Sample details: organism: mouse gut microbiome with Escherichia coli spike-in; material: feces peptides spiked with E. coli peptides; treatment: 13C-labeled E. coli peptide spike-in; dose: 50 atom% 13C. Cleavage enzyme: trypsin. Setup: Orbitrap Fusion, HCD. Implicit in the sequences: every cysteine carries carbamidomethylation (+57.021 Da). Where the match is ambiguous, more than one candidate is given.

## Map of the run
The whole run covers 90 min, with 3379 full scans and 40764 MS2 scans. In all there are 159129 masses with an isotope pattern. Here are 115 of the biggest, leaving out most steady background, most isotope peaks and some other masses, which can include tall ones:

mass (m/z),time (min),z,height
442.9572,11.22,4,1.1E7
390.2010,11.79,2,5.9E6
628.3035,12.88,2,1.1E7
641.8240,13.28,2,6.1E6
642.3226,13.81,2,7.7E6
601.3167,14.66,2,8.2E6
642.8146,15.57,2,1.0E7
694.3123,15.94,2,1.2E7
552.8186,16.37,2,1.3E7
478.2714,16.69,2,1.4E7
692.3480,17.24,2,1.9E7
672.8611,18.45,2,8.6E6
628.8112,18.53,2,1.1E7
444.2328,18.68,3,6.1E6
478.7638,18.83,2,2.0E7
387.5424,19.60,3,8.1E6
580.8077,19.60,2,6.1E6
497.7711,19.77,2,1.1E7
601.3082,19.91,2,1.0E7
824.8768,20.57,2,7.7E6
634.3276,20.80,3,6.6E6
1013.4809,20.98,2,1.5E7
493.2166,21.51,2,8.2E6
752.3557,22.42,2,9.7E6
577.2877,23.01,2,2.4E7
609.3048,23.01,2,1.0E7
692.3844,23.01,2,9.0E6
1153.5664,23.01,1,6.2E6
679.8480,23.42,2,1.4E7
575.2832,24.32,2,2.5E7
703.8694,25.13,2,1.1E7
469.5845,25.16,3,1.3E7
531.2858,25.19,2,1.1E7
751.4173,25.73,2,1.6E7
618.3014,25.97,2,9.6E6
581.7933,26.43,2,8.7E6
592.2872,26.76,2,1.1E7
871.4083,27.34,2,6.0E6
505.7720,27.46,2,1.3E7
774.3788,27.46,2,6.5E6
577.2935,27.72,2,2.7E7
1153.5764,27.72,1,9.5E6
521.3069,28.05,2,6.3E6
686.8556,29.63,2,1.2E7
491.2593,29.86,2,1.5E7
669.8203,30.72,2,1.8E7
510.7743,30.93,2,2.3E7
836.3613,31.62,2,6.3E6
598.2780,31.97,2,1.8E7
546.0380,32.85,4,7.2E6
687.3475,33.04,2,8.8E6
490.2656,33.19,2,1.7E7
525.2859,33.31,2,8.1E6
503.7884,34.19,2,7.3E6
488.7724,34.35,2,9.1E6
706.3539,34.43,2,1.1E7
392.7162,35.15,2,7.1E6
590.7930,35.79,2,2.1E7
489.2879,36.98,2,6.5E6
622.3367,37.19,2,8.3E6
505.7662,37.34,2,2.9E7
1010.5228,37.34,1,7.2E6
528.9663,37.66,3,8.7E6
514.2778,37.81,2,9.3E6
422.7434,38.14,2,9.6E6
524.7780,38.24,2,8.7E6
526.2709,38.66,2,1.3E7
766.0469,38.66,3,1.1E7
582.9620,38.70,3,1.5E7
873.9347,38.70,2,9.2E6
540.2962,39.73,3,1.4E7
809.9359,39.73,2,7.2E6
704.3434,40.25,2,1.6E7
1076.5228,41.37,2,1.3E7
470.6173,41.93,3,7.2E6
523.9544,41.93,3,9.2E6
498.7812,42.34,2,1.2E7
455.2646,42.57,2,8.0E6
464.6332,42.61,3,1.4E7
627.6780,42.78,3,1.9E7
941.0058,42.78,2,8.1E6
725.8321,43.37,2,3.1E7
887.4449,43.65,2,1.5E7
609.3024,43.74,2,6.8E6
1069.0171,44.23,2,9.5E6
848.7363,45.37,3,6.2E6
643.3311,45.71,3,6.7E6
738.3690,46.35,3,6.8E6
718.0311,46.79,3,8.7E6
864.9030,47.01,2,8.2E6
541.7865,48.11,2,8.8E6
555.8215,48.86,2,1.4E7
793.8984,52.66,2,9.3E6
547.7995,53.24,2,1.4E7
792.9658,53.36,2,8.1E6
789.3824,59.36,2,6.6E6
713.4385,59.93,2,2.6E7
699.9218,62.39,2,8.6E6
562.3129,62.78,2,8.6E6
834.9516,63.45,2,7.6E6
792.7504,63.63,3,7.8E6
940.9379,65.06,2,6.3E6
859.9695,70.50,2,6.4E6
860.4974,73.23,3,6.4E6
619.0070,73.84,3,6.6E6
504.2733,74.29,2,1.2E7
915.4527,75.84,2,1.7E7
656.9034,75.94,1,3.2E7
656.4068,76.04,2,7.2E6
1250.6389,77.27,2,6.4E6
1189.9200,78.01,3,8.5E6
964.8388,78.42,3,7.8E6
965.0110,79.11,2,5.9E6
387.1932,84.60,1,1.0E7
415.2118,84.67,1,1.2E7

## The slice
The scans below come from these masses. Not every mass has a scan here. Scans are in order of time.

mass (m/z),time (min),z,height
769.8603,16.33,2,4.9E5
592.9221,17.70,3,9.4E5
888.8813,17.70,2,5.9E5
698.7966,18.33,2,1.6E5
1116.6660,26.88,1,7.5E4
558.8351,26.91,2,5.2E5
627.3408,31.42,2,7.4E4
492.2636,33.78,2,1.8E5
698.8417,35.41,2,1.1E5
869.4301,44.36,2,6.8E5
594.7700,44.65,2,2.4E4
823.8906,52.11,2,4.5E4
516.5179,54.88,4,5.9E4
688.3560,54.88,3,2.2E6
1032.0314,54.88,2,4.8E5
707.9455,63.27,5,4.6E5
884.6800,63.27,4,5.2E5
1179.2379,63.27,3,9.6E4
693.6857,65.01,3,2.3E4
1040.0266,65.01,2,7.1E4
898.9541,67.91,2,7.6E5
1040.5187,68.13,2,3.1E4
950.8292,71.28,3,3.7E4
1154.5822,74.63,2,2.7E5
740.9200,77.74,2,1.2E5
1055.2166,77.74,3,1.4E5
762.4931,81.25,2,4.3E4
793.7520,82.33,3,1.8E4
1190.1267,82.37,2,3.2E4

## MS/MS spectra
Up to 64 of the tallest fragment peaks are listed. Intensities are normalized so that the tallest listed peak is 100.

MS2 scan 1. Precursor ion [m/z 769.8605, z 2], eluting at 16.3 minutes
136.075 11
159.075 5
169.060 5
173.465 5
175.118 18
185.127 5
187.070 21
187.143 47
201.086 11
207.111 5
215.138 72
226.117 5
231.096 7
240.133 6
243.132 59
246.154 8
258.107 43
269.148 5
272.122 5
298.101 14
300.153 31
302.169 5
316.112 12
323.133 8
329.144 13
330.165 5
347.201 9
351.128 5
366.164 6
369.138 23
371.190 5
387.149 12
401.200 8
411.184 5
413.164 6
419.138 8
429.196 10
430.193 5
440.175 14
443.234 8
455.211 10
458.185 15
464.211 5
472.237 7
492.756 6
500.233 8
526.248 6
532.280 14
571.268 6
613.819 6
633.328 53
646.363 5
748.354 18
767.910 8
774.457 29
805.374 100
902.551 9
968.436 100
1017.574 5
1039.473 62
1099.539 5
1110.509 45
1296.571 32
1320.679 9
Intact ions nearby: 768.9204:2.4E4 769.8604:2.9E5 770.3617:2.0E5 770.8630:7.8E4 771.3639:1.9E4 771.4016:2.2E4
Possible sequences:
1. LEGEAAYGDTGQTAR (confident)
Peak assignments:
* 805.374 = y8
* 968.436 = y9
* 215.138 = a2
* 1039.473 = y10
* 243.132 = b2
* 633.328 = y6
* 1110.509 = y11
* 258.107 = int GEA
* 1296.571 = y13
* 300.153 = b3
* 187.070 = int EG
* 748.354 = y7
* 175.118 = y1
* 298.101 = int EGE-H2O
* 532.280 = y5
* 329.144 = int GEAA
* 316.112 = int EGE
* 387.149 = int EGEA
* 136.075 = Y immonium
* 201.086 = int EA
* 429.196 = b4
* 347.201 = y3
* 500.233 = b5
* 401.200 = a4
* 246.154 = y2
* 472.237 = a5
* 571.268 = b6
* 366.164 = y7-NH3++
* 272.122 = int EAA
* 159.075 = int TG
* 169.060 = int EG-H2O
* 411.184 = b4-H2O

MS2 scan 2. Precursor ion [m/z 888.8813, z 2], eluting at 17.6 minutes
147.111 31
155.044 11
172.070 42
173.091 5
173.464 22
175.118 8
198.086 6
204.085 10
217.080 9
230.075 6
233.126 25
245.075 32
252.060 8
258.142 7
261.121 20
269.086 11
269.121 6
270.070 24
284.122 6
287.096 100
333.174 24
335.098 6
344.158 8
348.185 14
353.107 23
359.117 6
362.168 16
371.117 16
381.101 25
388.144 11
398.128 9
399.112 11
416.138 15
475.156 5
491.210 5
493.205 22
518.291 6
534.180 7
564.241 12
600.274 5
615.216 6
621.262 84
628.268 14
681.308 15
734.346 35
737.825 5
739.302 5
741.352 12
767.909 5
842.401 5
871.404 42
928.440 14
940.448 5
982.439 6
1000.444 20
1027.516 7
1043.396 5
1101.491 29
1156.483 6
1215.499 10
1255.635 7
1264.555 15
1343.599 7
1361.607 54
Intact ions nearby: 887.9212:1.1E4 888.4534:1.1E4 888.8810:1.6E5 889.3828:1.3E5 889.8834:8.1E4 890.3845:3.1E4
Possible sequences:
1. GNDEPYTEHIGACGEK (confident)
Peak assignments:
* 287.096 = b3
* 621.262 = y6
* 1361.607 = y12
* 871.404 = y8
* 172.070 = b2
* 734.346 = y7
* 245.075 = int DE
* 147.111 = y1
* 1101.491 = y10
* 233.126 = int PY-CO
* 333.174 = y3
* 270.070 = b3-NH3
* 493.205 = y4
* 261.121 = int PY
* 1000.444 = y9
* 362.168 = int PYT
* 416.138 = b4
* 681.308 = y12++
* 1264.555 = y11
* 628.268 = int PYTEH
* 741.352 = int PYTEHI
* 564.241 = y5
* 269.086 = b3-H2O
* 388.144 = a4
* 155.044 = b2-NH3
* 399.112 = b4-NH3
* 217.080 = int DE-CO
* 398.128 = b4-H2O
* 344.158 = int PYT-H2O
* 1343.599 = y12-H2O
* 258.142 = y2-H2O
* 1156.483 = b10
* 982.439 = y9-H2O
* 230.075 = int ND
* 359.117 = int NDE
* 491.210 = int EPYT
* 1043.396 = b9

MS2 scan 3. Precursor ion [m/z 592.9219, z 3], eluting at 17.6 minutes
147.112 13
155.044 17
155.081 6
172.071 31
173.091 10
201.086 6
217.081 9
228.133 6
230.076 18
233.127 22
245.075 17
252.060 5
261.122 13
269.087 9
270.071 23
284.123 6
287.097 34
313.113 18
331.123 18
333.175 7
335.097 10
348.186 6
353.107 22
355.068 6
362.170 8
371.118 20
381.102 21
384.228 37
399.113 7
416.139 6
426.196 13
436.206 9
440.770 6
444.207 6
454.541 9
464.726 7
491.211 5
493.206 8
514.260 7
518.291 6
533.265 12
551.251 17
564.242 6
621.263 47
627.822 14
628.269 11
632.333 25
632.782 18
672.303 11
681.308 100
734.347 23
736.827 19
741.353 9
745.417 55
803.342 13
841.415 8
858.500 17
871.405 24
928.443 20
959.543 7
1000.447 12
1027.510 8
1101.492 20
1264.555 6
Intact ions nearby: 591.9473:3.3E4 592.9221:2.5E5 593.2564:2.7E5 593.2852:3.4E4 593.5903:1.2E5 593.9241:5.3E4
Same neutral mass as scan 2, at another charge and at about the same time. Shared peaks include that scan's y5, y6, y7, y8, y9, y10, y11 and y12++.
Possible sequences:
1. GNDEPYTEHIGACGEK (confident)
Peak assignments:
* 681.308 = y12++
* 621.263 = y6
* 287.097 = b3
* 172.071 = b2
* 871.405 = y8
* 270.071 = b3-NH3
* 734.347 = y7
* 233.127 = int PY-CO
* 1101.492 = y10
* 736.827 = y13-H2O++
* 230.076 = int ND
* 632.782 = y11++
* 551.251 = y10++
* 155.044 = b2-NH3
* 245.075 = int DE
* 147.112 = y1
* 803.342 = y14++
* 261.122 = int PY
* 1000.447 = y9
* 628.269 = int PYTEH
* 672.303 = y12-H2O++
* 436.206 = y8++
* 269.087 = b3-H2O
* 217.081 = int DE-CO
* 741.353 = int PYTEHI
* 362.170 = int PYT
* 493.206 = y4
* 333.175 = y3
* 399.113 = b4-NH3
* 416.139 = b4
* 564.242 = y5
* 1264.555 = y11
* 491.211 = int EPYT

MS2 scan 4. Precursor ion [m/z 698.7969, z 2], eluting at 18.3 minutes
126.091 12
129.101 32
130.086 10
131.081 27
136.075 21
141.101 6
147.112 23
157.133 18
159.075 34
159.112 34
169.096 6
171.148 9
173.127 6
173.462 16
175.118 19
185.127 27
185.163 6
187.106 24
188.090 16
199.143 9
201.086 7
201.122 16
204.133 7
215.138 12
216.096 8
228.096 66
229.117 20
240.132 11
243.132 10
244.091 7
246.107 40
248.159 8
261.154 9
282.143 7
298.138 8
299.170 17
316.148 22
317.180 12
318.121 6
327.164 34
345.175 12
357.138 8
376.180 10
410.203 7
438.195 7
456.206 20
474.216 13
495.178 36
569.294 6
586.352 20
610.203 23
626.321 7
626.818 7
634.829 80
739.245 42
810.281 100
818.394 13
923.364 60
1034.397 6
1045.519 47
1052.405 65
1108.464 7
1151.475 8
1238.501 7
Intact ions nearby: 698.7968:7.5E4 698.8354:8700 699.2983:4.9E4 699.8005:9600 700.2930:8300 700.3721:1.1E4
Possible sequences:
1. SASVEIAEDCCR (confident)
Peak assignments:
* 810.281 = y6
* 228.096 = b3-H2O
* 1052.405 = y8
* 923.364 = y7
* 739.245 = y5
* 246.107 = b3
* 495.178 = y3
* 159.075 = b2
* 159.112 = int SV-CO
* 327.164 = b4-H2O
* 131.081 = a2
* 185.127 = int IA
* 187.106 = int SV
* 610.203 = y4
* 316.148 = int SVE
* 229.117 = int VE
* 456.206 = b5-H2O
* 175.118 = y1
* 157.133 = int IA-CO
* 201.122 = int VE-CO
* 474.216 = b5
* 215.138 = int EI-CO
* 317.180 = a4
* 345.175 = b4
* 243.132 = int EI
* 1151.475 = y9
* 298.138 = int SVE-H2O
* 1238.501 = y10
* 201.086 = int AE
* 569.294 = b6-H2O
* 169.096 = int SV-H2O
* 318.121 = y2-NH3
* 1034.397 = y8-H2O

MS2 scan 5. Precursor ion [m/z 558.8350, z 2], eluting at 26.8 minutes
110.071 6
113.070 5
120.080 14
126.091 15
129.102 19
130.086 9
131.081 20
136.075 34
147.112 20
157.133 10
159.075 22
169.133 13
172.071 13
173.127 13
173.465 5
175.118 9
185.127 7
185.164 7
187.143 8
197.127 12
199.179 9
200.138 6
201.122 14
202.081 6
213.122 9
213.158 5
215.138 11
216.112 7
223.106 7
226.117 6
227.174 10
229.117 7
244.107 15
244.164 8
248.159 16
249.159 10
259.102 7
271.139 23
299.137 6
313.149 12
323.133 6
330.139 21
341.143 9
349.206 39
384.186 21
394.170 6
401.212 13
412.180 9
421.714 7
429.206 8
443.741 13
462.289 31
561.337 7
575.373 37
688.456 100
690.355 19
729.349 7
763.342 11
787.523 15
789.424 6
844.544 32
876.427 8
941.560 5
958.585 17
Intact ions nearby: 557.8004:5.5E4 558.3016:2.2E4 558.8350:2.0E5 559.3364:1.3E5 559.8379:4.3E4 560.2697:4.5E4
Possible sequences:
1. ASNGVIIITTK (fairly confident)
Peak assignments:
* 688.456 = y6
* 349.206 = y3
* 575.373 = y5
* 844.544 = y8
* 462.289 = y4
* 271.139 = int NGV
* 159.075 = b2
* 330.139 = b4
* 147.112 = y1
* 131.081 = a2
* 129.102 = y1-H2O
* 958.585 = y9
* 248.159 = y2
* 787.523 = y7
* 401.212 = a5
* 172.071 = int NG
* 197.127 = int IT-H2O
* 215.138 = int IT
* 227.174 = int II
* 412.180 = b5-NH3
* 199.179 = int II-CO
* 130.086 = y1-NH3
* 187.143 = int IT-CO
* 429.206 = b5
* 185.164 = int VI-CO
* 259.102 = int SNG
* 202.081 = int SN
* 213.158 = int VI
* 941.560 = y9-NH3

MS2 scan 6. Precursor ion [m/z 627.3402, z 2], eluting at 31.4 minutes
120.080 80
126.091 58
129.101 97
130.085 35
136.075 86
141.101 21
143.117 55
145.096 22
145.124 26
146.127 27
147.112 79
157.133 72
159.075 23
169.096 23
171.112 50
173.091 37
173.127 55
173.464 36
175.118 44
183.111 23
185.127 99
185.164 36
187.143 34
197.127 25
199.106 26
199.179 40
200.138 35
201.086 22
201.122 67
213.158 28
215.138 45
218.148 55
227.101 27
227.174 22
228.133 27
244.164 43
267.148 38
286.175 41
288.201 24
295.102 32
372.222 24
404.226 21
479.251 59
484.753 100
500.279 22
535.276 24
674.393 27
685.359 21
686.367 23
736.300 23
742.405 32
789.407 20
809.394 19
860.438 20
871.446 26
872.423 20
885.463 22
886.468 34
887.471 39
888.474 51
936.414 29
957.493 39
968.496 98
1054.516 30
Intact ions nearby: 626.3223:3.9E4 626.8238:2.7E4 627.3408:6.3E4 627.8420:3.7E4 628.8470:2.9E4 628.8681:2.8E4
Possible sequences:
1. ALTPEEIANAPK (confident)
Peak assignments:
* 484.753 = y9++
* 185.127 = b2
* 968.496 = y9
* 129.101 = y1-H2O
* 147.112 = y1
* 157.133 = a2
* 244.164 = y2
* 286.175 = b3
* 130.085 = y1-NH3
* 742.405 = y7
* 871.446 = y8
* 535.276 = y10++
* 500.279 = y5

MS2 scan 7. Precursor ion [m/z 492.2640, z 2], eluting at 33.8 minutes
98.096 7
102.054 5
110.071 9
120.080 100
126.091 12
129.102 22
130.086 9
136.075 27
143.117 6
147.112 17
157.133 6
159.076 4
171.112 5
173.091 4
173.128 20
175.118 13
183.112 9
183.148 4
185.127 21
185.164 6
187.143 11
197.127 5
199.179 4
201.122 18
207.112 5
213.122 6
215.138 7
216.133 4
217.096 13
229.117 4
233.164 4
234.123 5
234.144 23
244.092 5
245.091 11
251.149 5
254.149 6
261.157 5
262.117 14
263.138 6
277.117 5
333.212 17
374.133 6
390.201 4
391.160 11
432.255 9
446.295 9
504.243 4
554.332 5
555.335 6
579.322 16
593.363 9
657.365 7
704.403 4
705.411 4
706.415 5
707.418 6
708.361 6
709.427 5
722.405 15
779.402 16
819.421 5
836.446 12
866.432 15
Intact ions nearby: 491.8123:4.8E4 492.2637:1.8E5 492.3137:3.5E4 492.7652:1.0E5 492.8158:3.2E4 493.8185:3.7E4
Possible sequences:
1. FENSLFVK (doubtful)
Peak assignments:
* 120.080 = F immonium
* 129.102 = y1-H2O
* 147.112 = y1
* 836.446 = y7
* 391.160 = b3
* 593.363 = y5
* 130.086 = y1-NH3
* 374.133 = b3-NH3
* 102.054 = E immonium
* 277.117 = b2
* 819.421 = y7-NH3

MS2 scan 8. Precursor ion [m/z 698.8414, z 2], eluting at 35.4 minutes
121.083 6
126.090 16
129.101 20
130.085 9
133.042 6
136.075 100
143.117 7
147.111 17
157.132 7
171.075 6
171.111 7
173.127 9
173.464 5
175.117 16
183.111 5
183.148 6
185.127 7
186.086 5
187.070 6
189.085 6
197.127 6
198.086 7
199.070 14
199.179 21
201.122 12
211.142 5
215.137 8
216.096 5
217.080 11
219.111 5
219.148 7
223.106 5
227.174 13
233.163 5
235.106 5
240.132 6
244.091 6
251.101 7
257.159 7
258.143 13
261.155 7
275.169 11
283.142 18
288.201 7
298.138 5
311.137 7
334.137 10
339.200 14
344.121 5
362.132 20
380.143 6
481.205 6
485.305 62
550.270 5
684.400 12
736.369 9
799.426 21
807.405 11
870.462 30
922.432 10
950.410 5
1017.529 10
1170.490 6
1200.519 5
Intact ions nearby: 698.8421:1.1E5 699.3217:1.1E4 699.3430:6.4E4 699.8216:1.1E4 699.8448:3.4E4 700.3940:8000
Possible sequences:
1. ESYFADAQPLQK (confident)
Peak assignments:
* 136.075 = Y immonium
* 485.305 = y4
* 870.462 = y8
* 799.426 = y7
* 362.132 = b3-H2O
* 129.101 = y1-H2O
* 283.142 = int YF-CO
* 147.111 = y1
* 339.200 = int QPL
* 199.070 = b2-H2O
* 258.143 = y2-NH3
* 684.400 = y6
* 217.080 = b2
* 275.169 = y2
* 1017.529 = y9
* 334.137 = int FAD
* 130.085 = y1-NH3
* 251.101 = int SY
* 257.159 = y2-H2O
* 311.137 = int YF
* 189.085 = a2
* 380.143 = b3
* 187.070 = int AD
* 183.148 = int PL-CO
* 223.106 = int SY-CO
* 219.111 = int FA
* 211.142 = int PL

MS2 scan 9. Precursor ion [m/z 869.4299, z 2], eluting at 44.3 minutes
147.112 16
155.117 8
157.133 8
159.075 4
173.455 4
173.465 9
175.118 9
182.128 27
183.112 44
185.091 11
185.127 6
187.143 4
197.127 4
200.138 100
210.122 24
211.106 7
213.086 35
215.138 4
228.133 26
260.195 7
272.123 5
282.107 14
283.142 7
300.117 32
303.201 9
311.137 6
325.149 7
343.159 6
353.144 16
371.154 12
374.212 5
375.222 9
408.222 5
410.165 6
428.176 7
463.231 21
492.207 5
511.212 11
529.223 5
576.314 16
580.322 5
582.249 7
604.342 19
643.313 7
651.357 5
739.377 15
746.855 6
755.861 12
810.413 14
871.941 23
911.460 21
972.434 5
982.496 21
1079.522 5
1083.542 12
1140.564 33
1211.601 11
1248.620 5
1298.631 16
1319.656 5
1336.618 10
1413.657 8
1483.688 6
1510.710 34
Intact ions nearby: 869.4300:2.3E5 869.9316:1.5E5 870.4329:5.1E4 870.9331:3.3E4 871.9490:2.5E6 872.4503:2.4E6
Possible sequences:
1. QVPDSAGTATAYLCGVK (confident)
Peak assignments:
* 200.138 = a2
* 213.086 = int PD
* 1510.710 = y15
* 1140.564 = y11
* 300.117 = int PDS
* 228.133 = b2
* 210.122 = b2-H2O
* 463.231 = y4
* 982.496 = y9
* 911.460 = y8
* 1298.631 = y13
* 147.112 = y1
* 576.314 = y5
* 739.377 = y6
* 810.413 = y7
* 282.107 = int PDS-H2O
* 755.861 = y15++
* 1083.542 = y10
* 371.154 = int PDSA
* 1211.601 = y12
* 185.091 = int PD-CO
* 303.201 = y3
* 1413.657 = y14
* 211.106 = b2-NH3
* 428.176 = int PDSAG
* 746.855 = y15-H2O++
* 529.223 = int PDSAGT
* 197.127 = int VP
* 159.075 = int SA

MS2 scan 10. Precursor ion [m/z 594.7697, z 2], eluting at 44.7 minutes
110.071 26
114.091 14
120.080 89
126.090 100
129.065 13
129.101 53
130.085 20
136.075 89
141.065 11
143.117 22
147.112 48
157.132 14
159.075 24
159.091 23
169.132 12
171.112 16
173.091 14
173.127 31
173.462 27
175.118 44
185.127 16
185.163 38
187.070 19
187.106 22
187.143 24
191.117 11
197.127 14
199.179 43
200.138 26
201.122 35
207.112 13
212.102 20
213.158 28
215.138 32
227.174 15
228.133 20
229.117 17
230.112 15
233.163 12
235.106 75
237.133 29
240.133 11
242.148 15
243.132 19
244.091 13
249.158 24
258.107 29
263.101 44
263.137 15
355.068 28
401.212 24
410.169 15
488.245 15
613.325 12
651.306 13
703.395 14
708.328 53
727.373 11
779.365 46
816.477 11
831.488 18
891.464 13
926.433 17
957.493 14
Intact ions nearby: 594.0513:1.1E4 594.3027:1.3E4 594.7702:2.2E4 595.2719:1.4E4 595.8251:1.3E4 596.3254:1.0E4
Possible sequences:
1. DFFAGYSPER (confident)
Peak assignments:
* 120.080 = F immonium
* 136.075 = Y immonium
* 235.106 = a2
* 708.328 = y6
* 779.365 = y7
* 263.101 = b2
* 175.118 = y1
* 401.212 = y3
* 926.433 = y8
* 488.245 = y4
* 410.169 = b3
* 651.306 = y5

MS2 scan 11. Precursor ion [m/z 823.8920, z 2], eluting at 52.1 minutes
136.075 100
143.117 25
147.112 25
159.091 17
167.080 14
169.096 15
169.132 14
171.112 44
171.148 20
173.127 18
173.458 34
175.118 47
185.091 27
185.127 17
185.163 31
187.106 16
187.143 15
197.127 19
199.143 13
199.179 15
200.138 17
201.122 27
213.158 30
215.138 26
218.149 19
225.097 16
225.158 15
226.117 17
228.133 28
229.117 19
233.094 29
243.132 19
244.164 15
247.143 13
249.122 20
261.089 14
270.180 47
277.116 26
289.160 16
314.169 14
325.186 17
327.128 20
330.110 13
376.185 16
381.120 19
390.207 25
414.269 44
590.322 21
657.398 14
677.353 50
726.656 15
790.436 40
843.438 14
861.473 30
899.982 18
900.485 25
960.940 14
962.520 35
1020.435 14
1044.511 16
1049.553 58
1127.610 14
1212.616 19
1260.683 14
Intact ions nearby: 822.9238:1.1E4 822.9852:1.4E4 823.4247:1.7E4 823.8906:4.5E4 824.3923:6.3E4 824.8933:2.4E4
Possible sequences:
1. EMSSYSTALSSITGGR (fairly confident)
2. EMSSYSTALSSLTGGR (doubtful)
Peak assignments, taking the likeliest candidate:
* 136.075 = Y immonium
* 1049.553 = y11
* 677.353 = y7
* 175.118 = y1
* 790.436 = y8
* 962.520 = y10
* 861.473 = y9
* 233.094 = a2
* 390.207 = y4
* 590.322 = y6
* 1212.616 = y12
* 289.160 = y3
* 261.089 = b2
* 330.110 = b3-H2O

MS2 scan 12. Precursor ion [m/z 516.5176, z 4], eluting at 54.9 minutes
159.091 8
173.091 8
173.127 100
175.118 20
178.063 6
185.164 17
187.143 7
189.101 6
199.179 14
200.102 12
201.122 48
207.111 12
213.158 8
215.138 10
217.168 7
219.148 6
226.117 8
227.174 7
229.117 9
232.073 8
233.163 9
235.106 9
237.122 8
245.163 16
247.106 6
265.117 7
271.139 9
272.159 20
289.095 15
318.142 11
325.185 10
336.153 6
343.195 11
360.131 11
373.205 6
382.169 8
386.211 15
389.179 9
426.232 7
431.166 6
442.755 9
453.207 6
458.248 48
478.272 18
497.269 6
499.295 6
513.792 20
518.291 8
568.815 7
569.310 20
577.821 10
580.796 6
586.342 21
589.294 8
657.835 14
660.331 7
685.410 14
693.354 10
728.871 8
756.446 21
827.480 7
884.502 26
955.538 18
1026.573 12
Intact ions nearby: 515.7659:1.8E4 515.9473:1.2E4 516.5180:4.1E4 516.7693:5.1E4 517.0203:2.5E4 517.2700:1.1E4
Possible sequences:
1. SLAAYTAACQAAGAAVKPWR (confident)
Peak assignments:
* 173.127 = a2
* 458.248 = y3
* 201.122 = b2
* 884.502 = y8
* 586.342 = y4
* 756.446 = y6
* 272.159 = b3
* 513.792 = y10++
* 175.118 = y1
* 569.310 = y4-NH3
* 478.272 = y9++
* 955.538 = y9
* 289.095 = int CQ
* 685.410 = y5
* 657.835 = y12++
* 207.111 = int AY-CO
* 1026.573 = y10
* 200.102 = int QA
* 360.131 = int ACQ
* 318.142 = int AYT-H2O
* 343.195 = b4
* 577.821 = y11++
* 325.185 = b4-H2O
* 693.354 = y13++
* 442.755 = y8++
* 235.106 = int AY
* 271.139 = int QAA
* 159.091 = W immonium
* 232.073 = int AC
* 237.122 = int YT-CO
* 173.091 = int TA
* 728.871 = y14++
* 589.294 = b6-H2O
* 660.331 = b7-H2O
* 265.117 = int YT
* 827.480 = y7
* 336.153 = int AYT
* 247.106 = int YT-H2O
* 431.166 = int AACQ

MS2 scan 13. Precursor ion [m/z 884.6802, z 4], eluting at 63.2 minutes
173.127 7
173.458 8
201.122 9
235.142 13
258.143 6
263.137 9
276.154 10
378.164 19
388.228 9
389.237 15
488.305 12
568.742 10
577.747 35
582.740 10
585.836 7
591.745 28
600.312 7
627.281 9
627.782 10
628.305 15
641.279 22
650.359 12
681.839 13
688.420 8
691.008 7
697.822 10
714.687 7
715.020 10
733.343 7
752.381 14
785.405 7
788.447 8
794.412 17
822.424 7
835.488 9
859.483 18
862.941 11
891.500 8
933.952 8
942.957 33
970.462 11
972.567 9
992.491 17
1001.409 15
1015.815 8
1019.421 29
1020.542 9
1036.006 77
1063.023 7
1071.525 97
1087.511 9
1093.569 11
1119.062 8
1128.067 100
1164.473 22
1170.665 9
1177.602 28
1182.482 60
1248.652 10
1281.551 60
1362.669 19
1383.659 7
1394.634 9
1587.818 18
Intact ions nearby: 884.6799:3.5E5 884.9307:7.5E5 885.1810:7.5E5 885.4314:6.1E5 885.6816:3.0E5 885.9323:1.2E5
Possible sequences:
1. VYDLHGSCSYVLASVCHPKPGDEEFSIVLEK (confident)
Peak assignments:
* 1128.067 = y20++
* 1071.525 = y19++
* 1036.006 = y18++
* 1281.551 = b11
* 1182.482 = b10
* 942.957 = y16++
* 1019.421 = b9
* 1177.602 = y21++
* 591.745 = b10++
* 1164.473 = b10-H2O
* 641.279 = b11++
* 1362.669 = y12
* 378.164 = b3
* 1587.818 = y14
* 992.491 = y17++
* 794.412 = y14++
* 389.237 = y3
* 1001.409 = b9-H2O
* 628.305 = b5
* 752.381 = y20+++
* 235.142 = a2
* 681.839 = y12++
* 488.305 = y4
* 862.941 = y15++
* 1093.569 = y9
* 276.154 = y2
* 715.020 = y19+++ iso1
* 582.740 = b10-H2O++
* 697.822 = b12++
* 1087.511 = b19++
* 1394.634 = b12
* 835.488 = y7
* 263.137 = b2
* 201.122 = int SI
* 1015.815 = y27+++
* 688.420 = y6
* 933.952 = y16-H2O++
* 1119.062 = y20-H2O++
* 600.312 = a5
* 173.127 = int SI-CO
* 733.343 = b13++
* 691.008 = y18+++
* 785.405 = y21+++
* 714.687 = y19+++
* 258.143 = y2-H2O
Likely co-fragmented peptide: FNQEDLEQIYVNVR [z=2] - y3 388.228, y5 650.359, y7 891.500, y8 1020.542, y10 1248.652

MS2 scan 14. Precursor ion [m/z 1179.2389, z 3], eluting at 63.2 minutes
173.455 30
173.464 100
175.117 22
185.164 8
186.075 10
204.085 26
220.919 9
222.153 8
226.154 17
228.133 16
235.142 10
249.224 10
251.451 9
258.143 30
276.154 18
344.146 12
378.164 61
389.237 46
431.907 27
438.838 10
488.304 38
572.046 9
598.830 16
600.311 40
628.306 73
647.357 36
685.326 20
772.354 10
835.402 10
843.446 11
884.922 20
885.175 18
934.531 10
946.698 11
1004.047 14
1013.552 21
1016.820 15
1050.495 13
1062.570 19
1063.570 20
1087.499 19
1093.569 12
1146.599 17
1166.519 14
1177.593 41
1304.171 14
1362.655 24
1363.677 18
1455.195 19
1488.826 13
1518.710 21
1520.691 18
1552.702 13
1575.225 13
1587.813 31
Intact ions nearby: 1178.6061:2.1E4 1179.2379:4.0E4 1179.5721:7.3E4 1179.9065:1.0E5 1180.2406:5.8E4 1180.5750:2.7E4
The same neutral mass as scan 13, at another charge and at about the same time. Recurring here: that scan's b19++, y2, y3, y4, y9, y12, y14 and y21++.
Possible sequences:
1. VYDLHGSCSYVLASVCHPKPGDEEFSIVLEK (fairly confident)
Peak assignments:
* 628.306 = b5
* 378.164 = b3
* 389.237 = y3
* 1177.593 = y21++
* 600.311 = a5
* 488.304 = y4
* 1587.813 = y14
* 258.143 = y2-H2O
* 1362.655 = y12
* 685.326 = b6
* 1087.499 = b19++
* 276.154 = y2
* 1552.702 = b14
* 1093.569 = y9
* 235.142 = a2
* 772.354 = b7

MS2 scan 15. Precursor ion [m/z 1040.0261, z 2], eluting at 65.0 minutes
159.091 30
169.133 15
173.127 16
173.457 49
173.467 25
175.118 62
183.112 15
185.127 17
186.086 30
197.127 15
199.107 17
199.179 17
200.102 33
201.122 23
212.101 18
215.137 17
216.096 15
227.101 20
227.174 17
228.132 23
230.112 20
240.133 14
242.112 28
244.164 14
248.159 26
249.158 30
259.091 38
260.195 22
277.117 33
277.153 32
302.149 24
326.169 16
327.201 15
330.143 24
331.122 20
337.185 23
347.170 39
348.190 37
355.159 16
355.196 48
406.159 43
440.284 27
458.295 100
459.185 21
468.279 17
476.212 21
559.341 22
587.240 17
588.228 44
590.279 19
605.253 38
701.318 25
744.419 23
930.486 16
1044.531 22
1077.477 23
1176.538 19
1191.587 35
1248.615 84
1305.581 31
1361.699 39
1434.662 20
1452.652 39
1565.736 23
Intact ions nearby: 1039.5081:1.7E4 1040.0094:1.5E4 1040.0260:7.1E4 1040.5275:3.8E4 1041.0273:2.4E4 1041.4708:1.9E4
Possible sequences:
1. QAFEEIIGFNGEGQTPLTK (confident)
Peak assignments:
* 458.295 = y4
* 1248.615 = y12
* 588.228 = b5-NH3
* 406.159 = int FEE
* 1361.699 = y13
* 347.170 = b3
* 605.253 = b5
* 1191.587 = y11
* 200.102 = b2
* 440.284 = y4-H2O
* 248.159 = y2
* 701.318 = b6-NH3
* 330.143 = b3-NH3
* 744.419 = y7
* 559.341 = y5
* 1044.531 = y10
* 476.212 = b4
* 459.185 = b4-NH3
* 587.240 = b5-H2O
* 930.486 = y9

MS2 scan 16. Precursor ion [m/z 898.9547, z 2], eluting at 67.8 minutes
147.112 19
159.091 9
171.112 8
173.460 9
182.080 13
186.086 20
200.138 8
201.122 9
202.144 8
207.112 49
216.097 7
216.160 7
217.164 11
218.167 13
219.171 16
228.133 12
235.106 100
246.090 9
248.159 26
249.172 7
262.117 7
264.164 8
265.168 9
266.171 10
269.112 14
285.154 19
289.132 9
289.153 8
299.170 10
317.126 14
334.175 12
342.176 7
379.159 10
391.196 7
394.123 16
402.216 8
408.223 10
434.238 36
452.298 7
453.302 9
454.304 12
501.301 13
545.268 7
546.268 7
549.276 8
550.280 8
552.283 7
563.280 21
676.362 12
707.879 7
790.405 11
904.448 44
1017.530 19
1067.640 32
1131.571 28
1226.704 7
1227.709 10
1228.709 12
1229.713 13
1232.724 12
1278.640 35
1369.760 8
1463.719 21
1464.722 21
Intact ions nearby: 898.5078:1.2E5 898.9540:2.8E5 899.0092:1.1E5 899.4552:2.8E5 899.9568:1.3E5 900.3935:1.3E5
Possible sequences:
1. YAVGQFNINNLEWTK (confident)
Peak assignments:
* 235.106 = b2
* 207.112 = a2
* 904.448 = y7
* 434.238 = y3
* 1278.640 = y10
* 1131.571 = y9
* 248.159 = y2
* 1464.722 = y12 iso1
* 1463.719 = y12
* 563.280 = y4
* 186.086 = int GQ
* 147.112 = y1
* 1017.530 = y8
* 285.154 = int VGQ
* 676.362 = y5
* 334.175 = b3
* 228.133 = int NI
* 790.405 = y6
* 159.091 = W immonium
* 171.112 = int AV
* 200.138 = int NI-CO
* 545.268 = y4-H2O
* 342.176 = int NIN
* 391.196 = b4
* 262.117 = int FN

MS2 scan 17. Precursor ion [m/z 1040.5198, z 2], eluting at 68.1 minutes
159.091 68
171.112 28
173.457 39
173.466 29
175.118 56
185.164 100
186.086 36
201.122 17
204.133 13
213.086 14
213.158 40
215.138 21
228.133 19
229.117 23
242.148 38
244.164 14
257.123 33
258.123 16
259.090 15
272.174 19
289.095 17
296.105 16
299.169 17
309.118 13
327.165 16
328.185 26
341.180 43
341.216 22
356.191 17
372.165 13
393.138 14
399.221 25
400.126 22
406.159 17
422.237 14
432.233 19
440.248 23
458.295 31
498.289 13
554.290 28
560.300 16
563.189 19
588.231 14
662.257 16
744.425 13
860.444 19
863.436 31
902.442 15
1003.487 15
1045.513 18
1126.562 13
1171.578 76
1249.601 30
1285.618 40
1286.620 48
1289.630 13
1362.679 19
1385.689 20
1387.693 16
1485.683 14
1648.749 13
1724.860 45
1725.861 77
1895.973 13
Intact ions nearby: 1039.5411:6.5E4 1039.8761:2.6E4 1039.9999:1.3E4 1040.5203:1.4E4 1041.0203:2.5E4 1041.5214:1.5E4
Possible sequences:
1. IGSEEFEELLLLM(+15.99)DRNR (doubtful)
2. QAFEEIIGFN(+0.98)GEGQTPLTK (doubtful)
Peak assignments, taking the likeliest candidate:
* 175.118 = y1
* 171.112 = b2
* 560.300 = y4

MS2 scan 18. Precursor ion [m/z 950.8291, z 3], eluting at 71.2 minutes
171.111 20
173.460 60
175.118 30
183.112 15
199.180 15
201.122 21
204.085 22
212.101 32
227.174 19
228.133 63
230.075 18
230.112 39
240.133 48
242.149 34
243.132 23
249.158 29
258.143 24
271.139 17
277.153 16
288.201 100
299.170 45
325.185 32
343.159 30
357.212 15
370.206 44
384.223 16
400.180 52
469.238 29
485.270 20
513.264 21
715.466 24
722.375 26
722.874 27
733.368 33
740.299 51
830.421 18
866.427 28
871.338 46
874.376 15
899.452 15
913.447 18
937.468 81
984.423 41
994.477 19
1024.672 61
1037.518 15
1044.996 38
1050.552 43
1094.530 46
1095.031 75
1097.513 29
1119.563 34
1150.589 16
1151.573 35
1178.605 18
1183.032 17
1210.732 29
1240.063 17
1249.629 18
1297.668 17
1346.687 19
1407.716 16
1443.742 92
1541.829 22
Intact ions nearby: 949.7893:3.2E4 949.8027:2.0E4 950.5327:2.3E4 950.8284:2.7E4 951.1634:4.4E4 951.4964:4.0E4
Possible sequences:
1. SASHVALEAALQTQPNICLISEEVAAK (fairly confident)
Peak assignments:
* 1443.742 = y13
* 937.468 = b10
* 1050.552 = b11
* 1119.563 = y10
* 242.149 = int VAA
* 733.368 = y7
* 325.185 = int PNI
* 469.238 = b10++
* 866.427 = b9
* 722.874 = y13++ iso1
* 722.375 = y13++
* 201.122 = y2-NH3
* 1346.687 = y12
* 1178.605 = b12
* 1407.716 = b14
* 384.223 = int AALQ

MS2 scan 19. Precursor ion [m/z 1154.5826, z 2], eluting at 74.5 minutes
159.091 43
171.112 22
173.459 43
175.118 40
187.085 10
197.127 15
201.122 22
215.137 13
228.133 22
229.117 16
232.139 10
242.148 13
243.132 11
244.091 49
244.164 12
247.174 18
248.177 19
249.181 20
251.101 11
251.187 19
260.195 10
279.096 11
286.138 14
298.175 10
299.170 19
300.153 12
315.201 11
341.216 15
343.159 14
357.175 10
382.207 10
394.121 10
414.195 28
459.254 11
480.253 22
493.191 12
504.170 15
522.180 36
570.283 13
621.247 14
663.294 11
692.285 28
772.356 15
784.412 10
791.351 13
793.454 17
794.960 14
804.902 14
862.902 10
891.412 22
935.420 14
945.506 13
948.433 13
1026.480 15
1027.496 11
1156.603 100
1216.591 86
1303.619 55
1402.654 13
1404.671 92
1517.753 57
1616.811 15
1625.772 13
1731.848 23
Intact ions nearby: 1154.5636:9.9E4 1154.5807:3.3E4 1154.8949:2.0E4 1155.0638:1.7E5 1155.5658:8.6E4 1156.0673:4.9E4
Possible sequences: none found

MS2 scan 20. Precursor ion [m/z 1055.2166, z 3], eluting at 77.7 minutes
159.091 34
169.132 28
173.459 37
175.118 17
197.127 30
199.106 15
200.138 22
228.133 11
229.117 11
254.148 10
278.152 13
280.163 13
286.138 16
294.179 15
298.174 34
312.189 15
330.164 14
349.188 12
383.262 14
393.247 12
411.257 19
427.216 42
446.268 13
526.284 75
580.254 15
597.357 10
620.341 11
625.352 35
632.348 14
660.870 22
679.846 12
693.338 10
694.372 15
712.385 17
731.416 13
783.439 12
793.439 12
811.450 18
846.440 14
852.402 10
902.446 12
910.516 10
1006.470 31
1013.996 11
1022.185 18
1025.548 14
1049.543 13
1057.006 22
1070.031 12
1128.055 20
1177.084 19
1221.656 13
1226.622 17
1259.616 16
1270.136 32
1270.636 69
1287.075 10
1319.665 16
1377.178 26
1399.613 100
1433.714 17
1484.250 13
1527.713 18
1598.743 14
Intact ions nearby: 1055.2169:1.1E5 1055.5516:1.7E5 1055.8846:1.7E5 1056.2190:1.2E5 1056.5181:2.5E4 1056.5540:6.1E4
Possible sequences:
1. VPTLDVSVVDLTVNLAKP(+15.99)ATYDE(+14.02)ICAAMK (tentative)
Peak assignments:
* 1399.613 = y12
* 526.284 = b5
* 1270.636 = y23++ iso1
* 427.216 = int PTLD
* 625.352 = b6
* 298.174 = b3
* 1270.136 = y23++
* 197.127 = b2
* 169.132 = a2
* 1377.178 = y25++
* 200.138 = int AK
* 411.257 = b4
* 1177.084 = y21++
* 811.450 = b8
* 1527.713 = y13
* 1022.185 = y28+++
* 1433.714 = y26++
* 712.385 = b7
* 1226.622 = y22++
* 286.138 = int P(+15.99)AT
* 1319.665 = y24++
* 694.372 = b7-H2O
* 294.179 = int PTL-H2O
* 580.254 = y5
* 199.106 = int PT
* 312.189 = int PTL
* 1598.743 = y14
* 330.164 = int TLD
* 383.262 = a4
* 1025.548 = b10
* 280.163 = b3-H2O
* 1484.250 = y27++
* 278.152 = y2
* 1221.656 = b12-H2O
* 1070.031 = y19++
* 793.439 = b8-H2O
* 393.247 = b4-H2O
* 349.188 = y3
* 228.133 = int NL
* 229.117 = int LD
* 910.516 = b9
* 597.357 = a6
* 693.338 = y6

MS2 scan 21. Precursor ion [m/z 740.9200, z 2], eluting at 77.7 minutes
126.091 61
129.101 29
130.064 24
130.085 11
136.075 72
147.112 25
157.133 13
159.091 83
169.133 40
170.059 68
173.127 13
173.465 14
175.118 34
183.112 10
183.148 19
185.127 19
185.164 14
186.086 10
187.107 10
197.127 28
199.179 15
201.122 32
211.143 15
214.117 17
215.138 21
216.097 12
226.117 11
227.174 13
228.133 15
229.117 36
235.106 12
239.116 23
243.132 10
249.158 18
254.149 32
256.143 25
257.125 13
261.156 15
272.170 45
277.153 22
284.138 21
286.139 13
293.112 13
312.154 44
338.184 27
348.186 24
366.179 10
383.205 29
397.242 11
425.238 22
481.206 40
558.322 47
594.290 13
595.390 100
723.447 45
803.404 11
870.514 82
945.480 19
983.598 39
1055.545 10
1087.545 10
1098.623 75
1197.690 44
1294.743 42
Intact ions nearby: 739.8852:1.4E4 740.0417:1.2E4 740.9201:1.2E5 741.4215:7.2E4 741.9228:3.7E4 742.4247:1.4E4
Possible sequences:
1. WPVDLFQPLLPR (confident)
Peak assignments:
* 595.390 = y5
* 159.091 = W immonium
* 870.514 = y7
* 1098.623 = y9
* 723.447 = y6
* 272.170 = y2
* 312.154 = int PVD
* 1197.690 = y10
* 1294.743 = y11
* 983.598 = y8
* 175.118 = y1
* 383.205 = b3
* 256.143 = a2
* 425.238 = int PVDL
* 284.138 = b2

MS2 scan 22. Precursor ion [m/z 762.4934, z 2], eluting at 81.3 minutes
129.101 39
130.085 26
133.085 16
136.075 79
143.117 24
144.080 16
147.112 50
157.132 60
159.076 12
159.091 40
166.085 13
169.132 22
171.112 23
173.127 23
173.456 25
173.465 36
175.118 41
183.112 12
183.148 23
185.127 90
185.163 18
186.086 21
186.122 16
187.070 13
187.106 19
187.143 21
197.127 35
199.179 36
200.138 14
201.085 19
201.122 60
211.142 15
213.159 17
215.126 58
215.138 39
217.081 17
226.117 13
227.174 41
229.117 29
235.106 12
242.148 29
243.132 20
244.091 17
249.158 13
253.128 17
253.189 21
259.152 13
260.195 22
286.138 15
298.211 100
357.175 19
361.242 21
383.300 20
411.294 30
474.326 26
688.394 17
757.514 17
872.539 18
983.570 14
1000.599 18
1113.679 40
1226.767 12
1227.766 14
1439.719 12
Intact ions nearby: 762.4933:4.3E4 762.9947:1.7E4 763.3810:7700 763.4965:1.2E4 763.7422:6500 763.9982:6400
Possible sequences:
1. ALLLLQDLGILTLK (confident)
Peak assignments:
* 298.211 = b3
* 185.127 = b2
* 157.132 = a2
* 147.112 = y1
* 1113.679 = y10
* 129.101 = y1-H2O
* 411.294 = b4
* 474.326 = y4
* 130.085 = y1-NH3
* 260.195 = y2
* 361.242 = y3
* 383.300 = a4
* 357.175 = int LQD
* 872.539 = y8
* 1000.599 = y9
* 757.514 = y7
* 286.138 = int DLG
* 983.570 = y9-NH3
* 1227.766 = y11 iso1
* 1226.767 = y11

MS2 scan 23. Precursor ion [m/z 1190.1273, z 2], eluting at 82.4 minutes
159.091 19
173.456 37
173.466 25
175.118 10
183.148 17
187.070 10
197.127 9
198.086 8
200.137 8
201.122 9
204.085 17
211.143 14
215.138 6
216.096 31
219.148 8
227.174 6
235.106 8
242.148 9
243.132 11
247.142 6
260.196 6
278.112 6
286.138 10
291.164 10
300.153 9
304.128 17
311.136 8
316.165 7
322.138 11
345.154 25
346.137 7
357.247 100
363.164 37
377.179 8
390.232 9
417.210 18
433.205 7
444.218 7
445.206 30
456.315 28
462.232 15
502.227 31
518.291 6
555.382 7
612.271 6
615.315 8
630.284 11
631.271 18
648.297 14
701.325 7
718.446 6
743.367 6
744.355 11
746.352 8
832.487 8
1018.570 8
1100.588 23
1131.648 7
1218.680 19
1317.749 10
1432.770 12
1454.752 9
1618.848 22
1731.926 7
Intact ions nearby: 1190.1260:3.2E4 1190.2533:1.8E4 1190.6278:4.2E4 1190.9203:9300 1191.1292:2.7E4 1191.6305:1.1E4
Possible sequences:
1. QSFVGEIWDVSLWNYVVPIK (confident)
Peak assignments:
* 357.247 = y3
* 363.164 = b3
* 502.227 = b5-NH3
* 216.096 = b2
* 445.206 = b4-NH3
* 456.315 = y4
* 345.154 = b3-H2O
* 1618.848 = y13
* 159.091 = W immonium
* 1218.680 = y10
* 631.271 = b6-NH3
* 183.148 = int PI-CO
* 462.232 = b4
* 648.297 = b6
* 211.143 = int PI
* 1432.770 = y12
* 744.355 = b7-NH3
* 630.284 = b6-H2O
* 243.132 = int EI
* 286.138 = int VGE
* 187.070 = int GE
* 1317.749 = y11
* 197.127 = int VP
* 201.122 = int SL
* 300.153 = int GEI
* 219.148 = int FV-CO
* 235.106 = int SF
* 832.487 = y7
* 198.086 = b2-H2O
* 1018.570 = y8
* 377.179 = int NYV
* 433.205 = int FVGE
* 444.218 = b4-H2O
* 555.382 = y5
* 1731.926 = y14
* 1131.648 = y9
* 346.137 = b3-NH3
* 718.446 = y6
* 247.142 = int FV
* 260.196 = y2
* 278.112 = int NY
* 743.367 = b7-H2O
* 215.138 = int EI-CO

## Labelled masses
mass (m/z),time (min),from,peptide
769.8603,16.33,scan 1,LEGEAAYGDTGQTAR
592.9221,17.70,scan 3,GNDEPYTEHIGACGEK
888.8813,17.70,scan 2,GNDEPYTEHIGACGEK
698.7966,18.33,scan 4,SASVEIAEDCCR
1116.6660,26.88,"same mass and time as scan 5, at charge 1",ASNGVIIITTK
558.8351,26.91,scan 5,ASNGVIIITTK
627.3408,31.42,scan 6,ALTPEEIANAPK
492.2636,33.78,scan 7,FENSLFVK (only a guess)
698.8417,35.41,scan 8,ESYFADAQPLQK
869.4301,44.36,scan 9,QVPDSAGTATAYLCGVK
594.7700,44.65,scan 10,DFFAGYSPER
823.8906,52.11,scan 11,EMSSYSTALSSITGGR
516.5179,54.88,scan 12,SLAAYTAACQAAGAAVKPWR
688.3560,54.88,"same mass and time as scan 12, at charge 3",SLAAYTAACQAAGAAVKPWR
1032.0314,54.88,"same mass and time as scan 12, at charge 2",SLAAYTAACQAAGAAVKPWR
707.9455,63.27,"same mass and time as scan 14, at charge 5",VYDLHGSCSYVLASVCHPKPGDEEFSIVLEK
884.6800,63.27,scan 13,VYDLHGSCSYVLASVCHPKPGDEEFSIVLEK
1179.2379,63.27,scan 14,VYDLHGSCSYVLASVCHPKPGDEEFSIVLEK
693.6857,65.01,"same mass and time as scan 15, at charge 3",QAFEEIIGFNGEGQTPLTK
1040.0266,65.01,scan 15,QAFEEIIGFNGEGQTPLTK
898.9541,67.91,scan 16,YAVGQFNINNLEWTK
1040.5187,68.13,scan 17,IGSEEFEELLLLM(+15.99)DRNR (only a guess)
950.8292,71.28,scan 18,SASHVALEAALQTQPNICLISEEVAAK
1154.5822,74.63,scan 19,unknown
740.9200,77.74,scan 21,WPVDLFQPLLPR
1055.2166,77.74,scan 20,VPTLDVSVVDLTVNLAKP(+15.99)ATYDE(+14.02)ICAAMK (only a guess)
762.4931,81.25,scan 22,ALLLLQDLGILTLK
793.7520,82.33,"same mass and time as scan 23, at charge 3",QSFVGEIWDVSLWNYVVPIK
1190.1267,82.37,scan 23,QSFVGEIWDVSLWNYVVPIK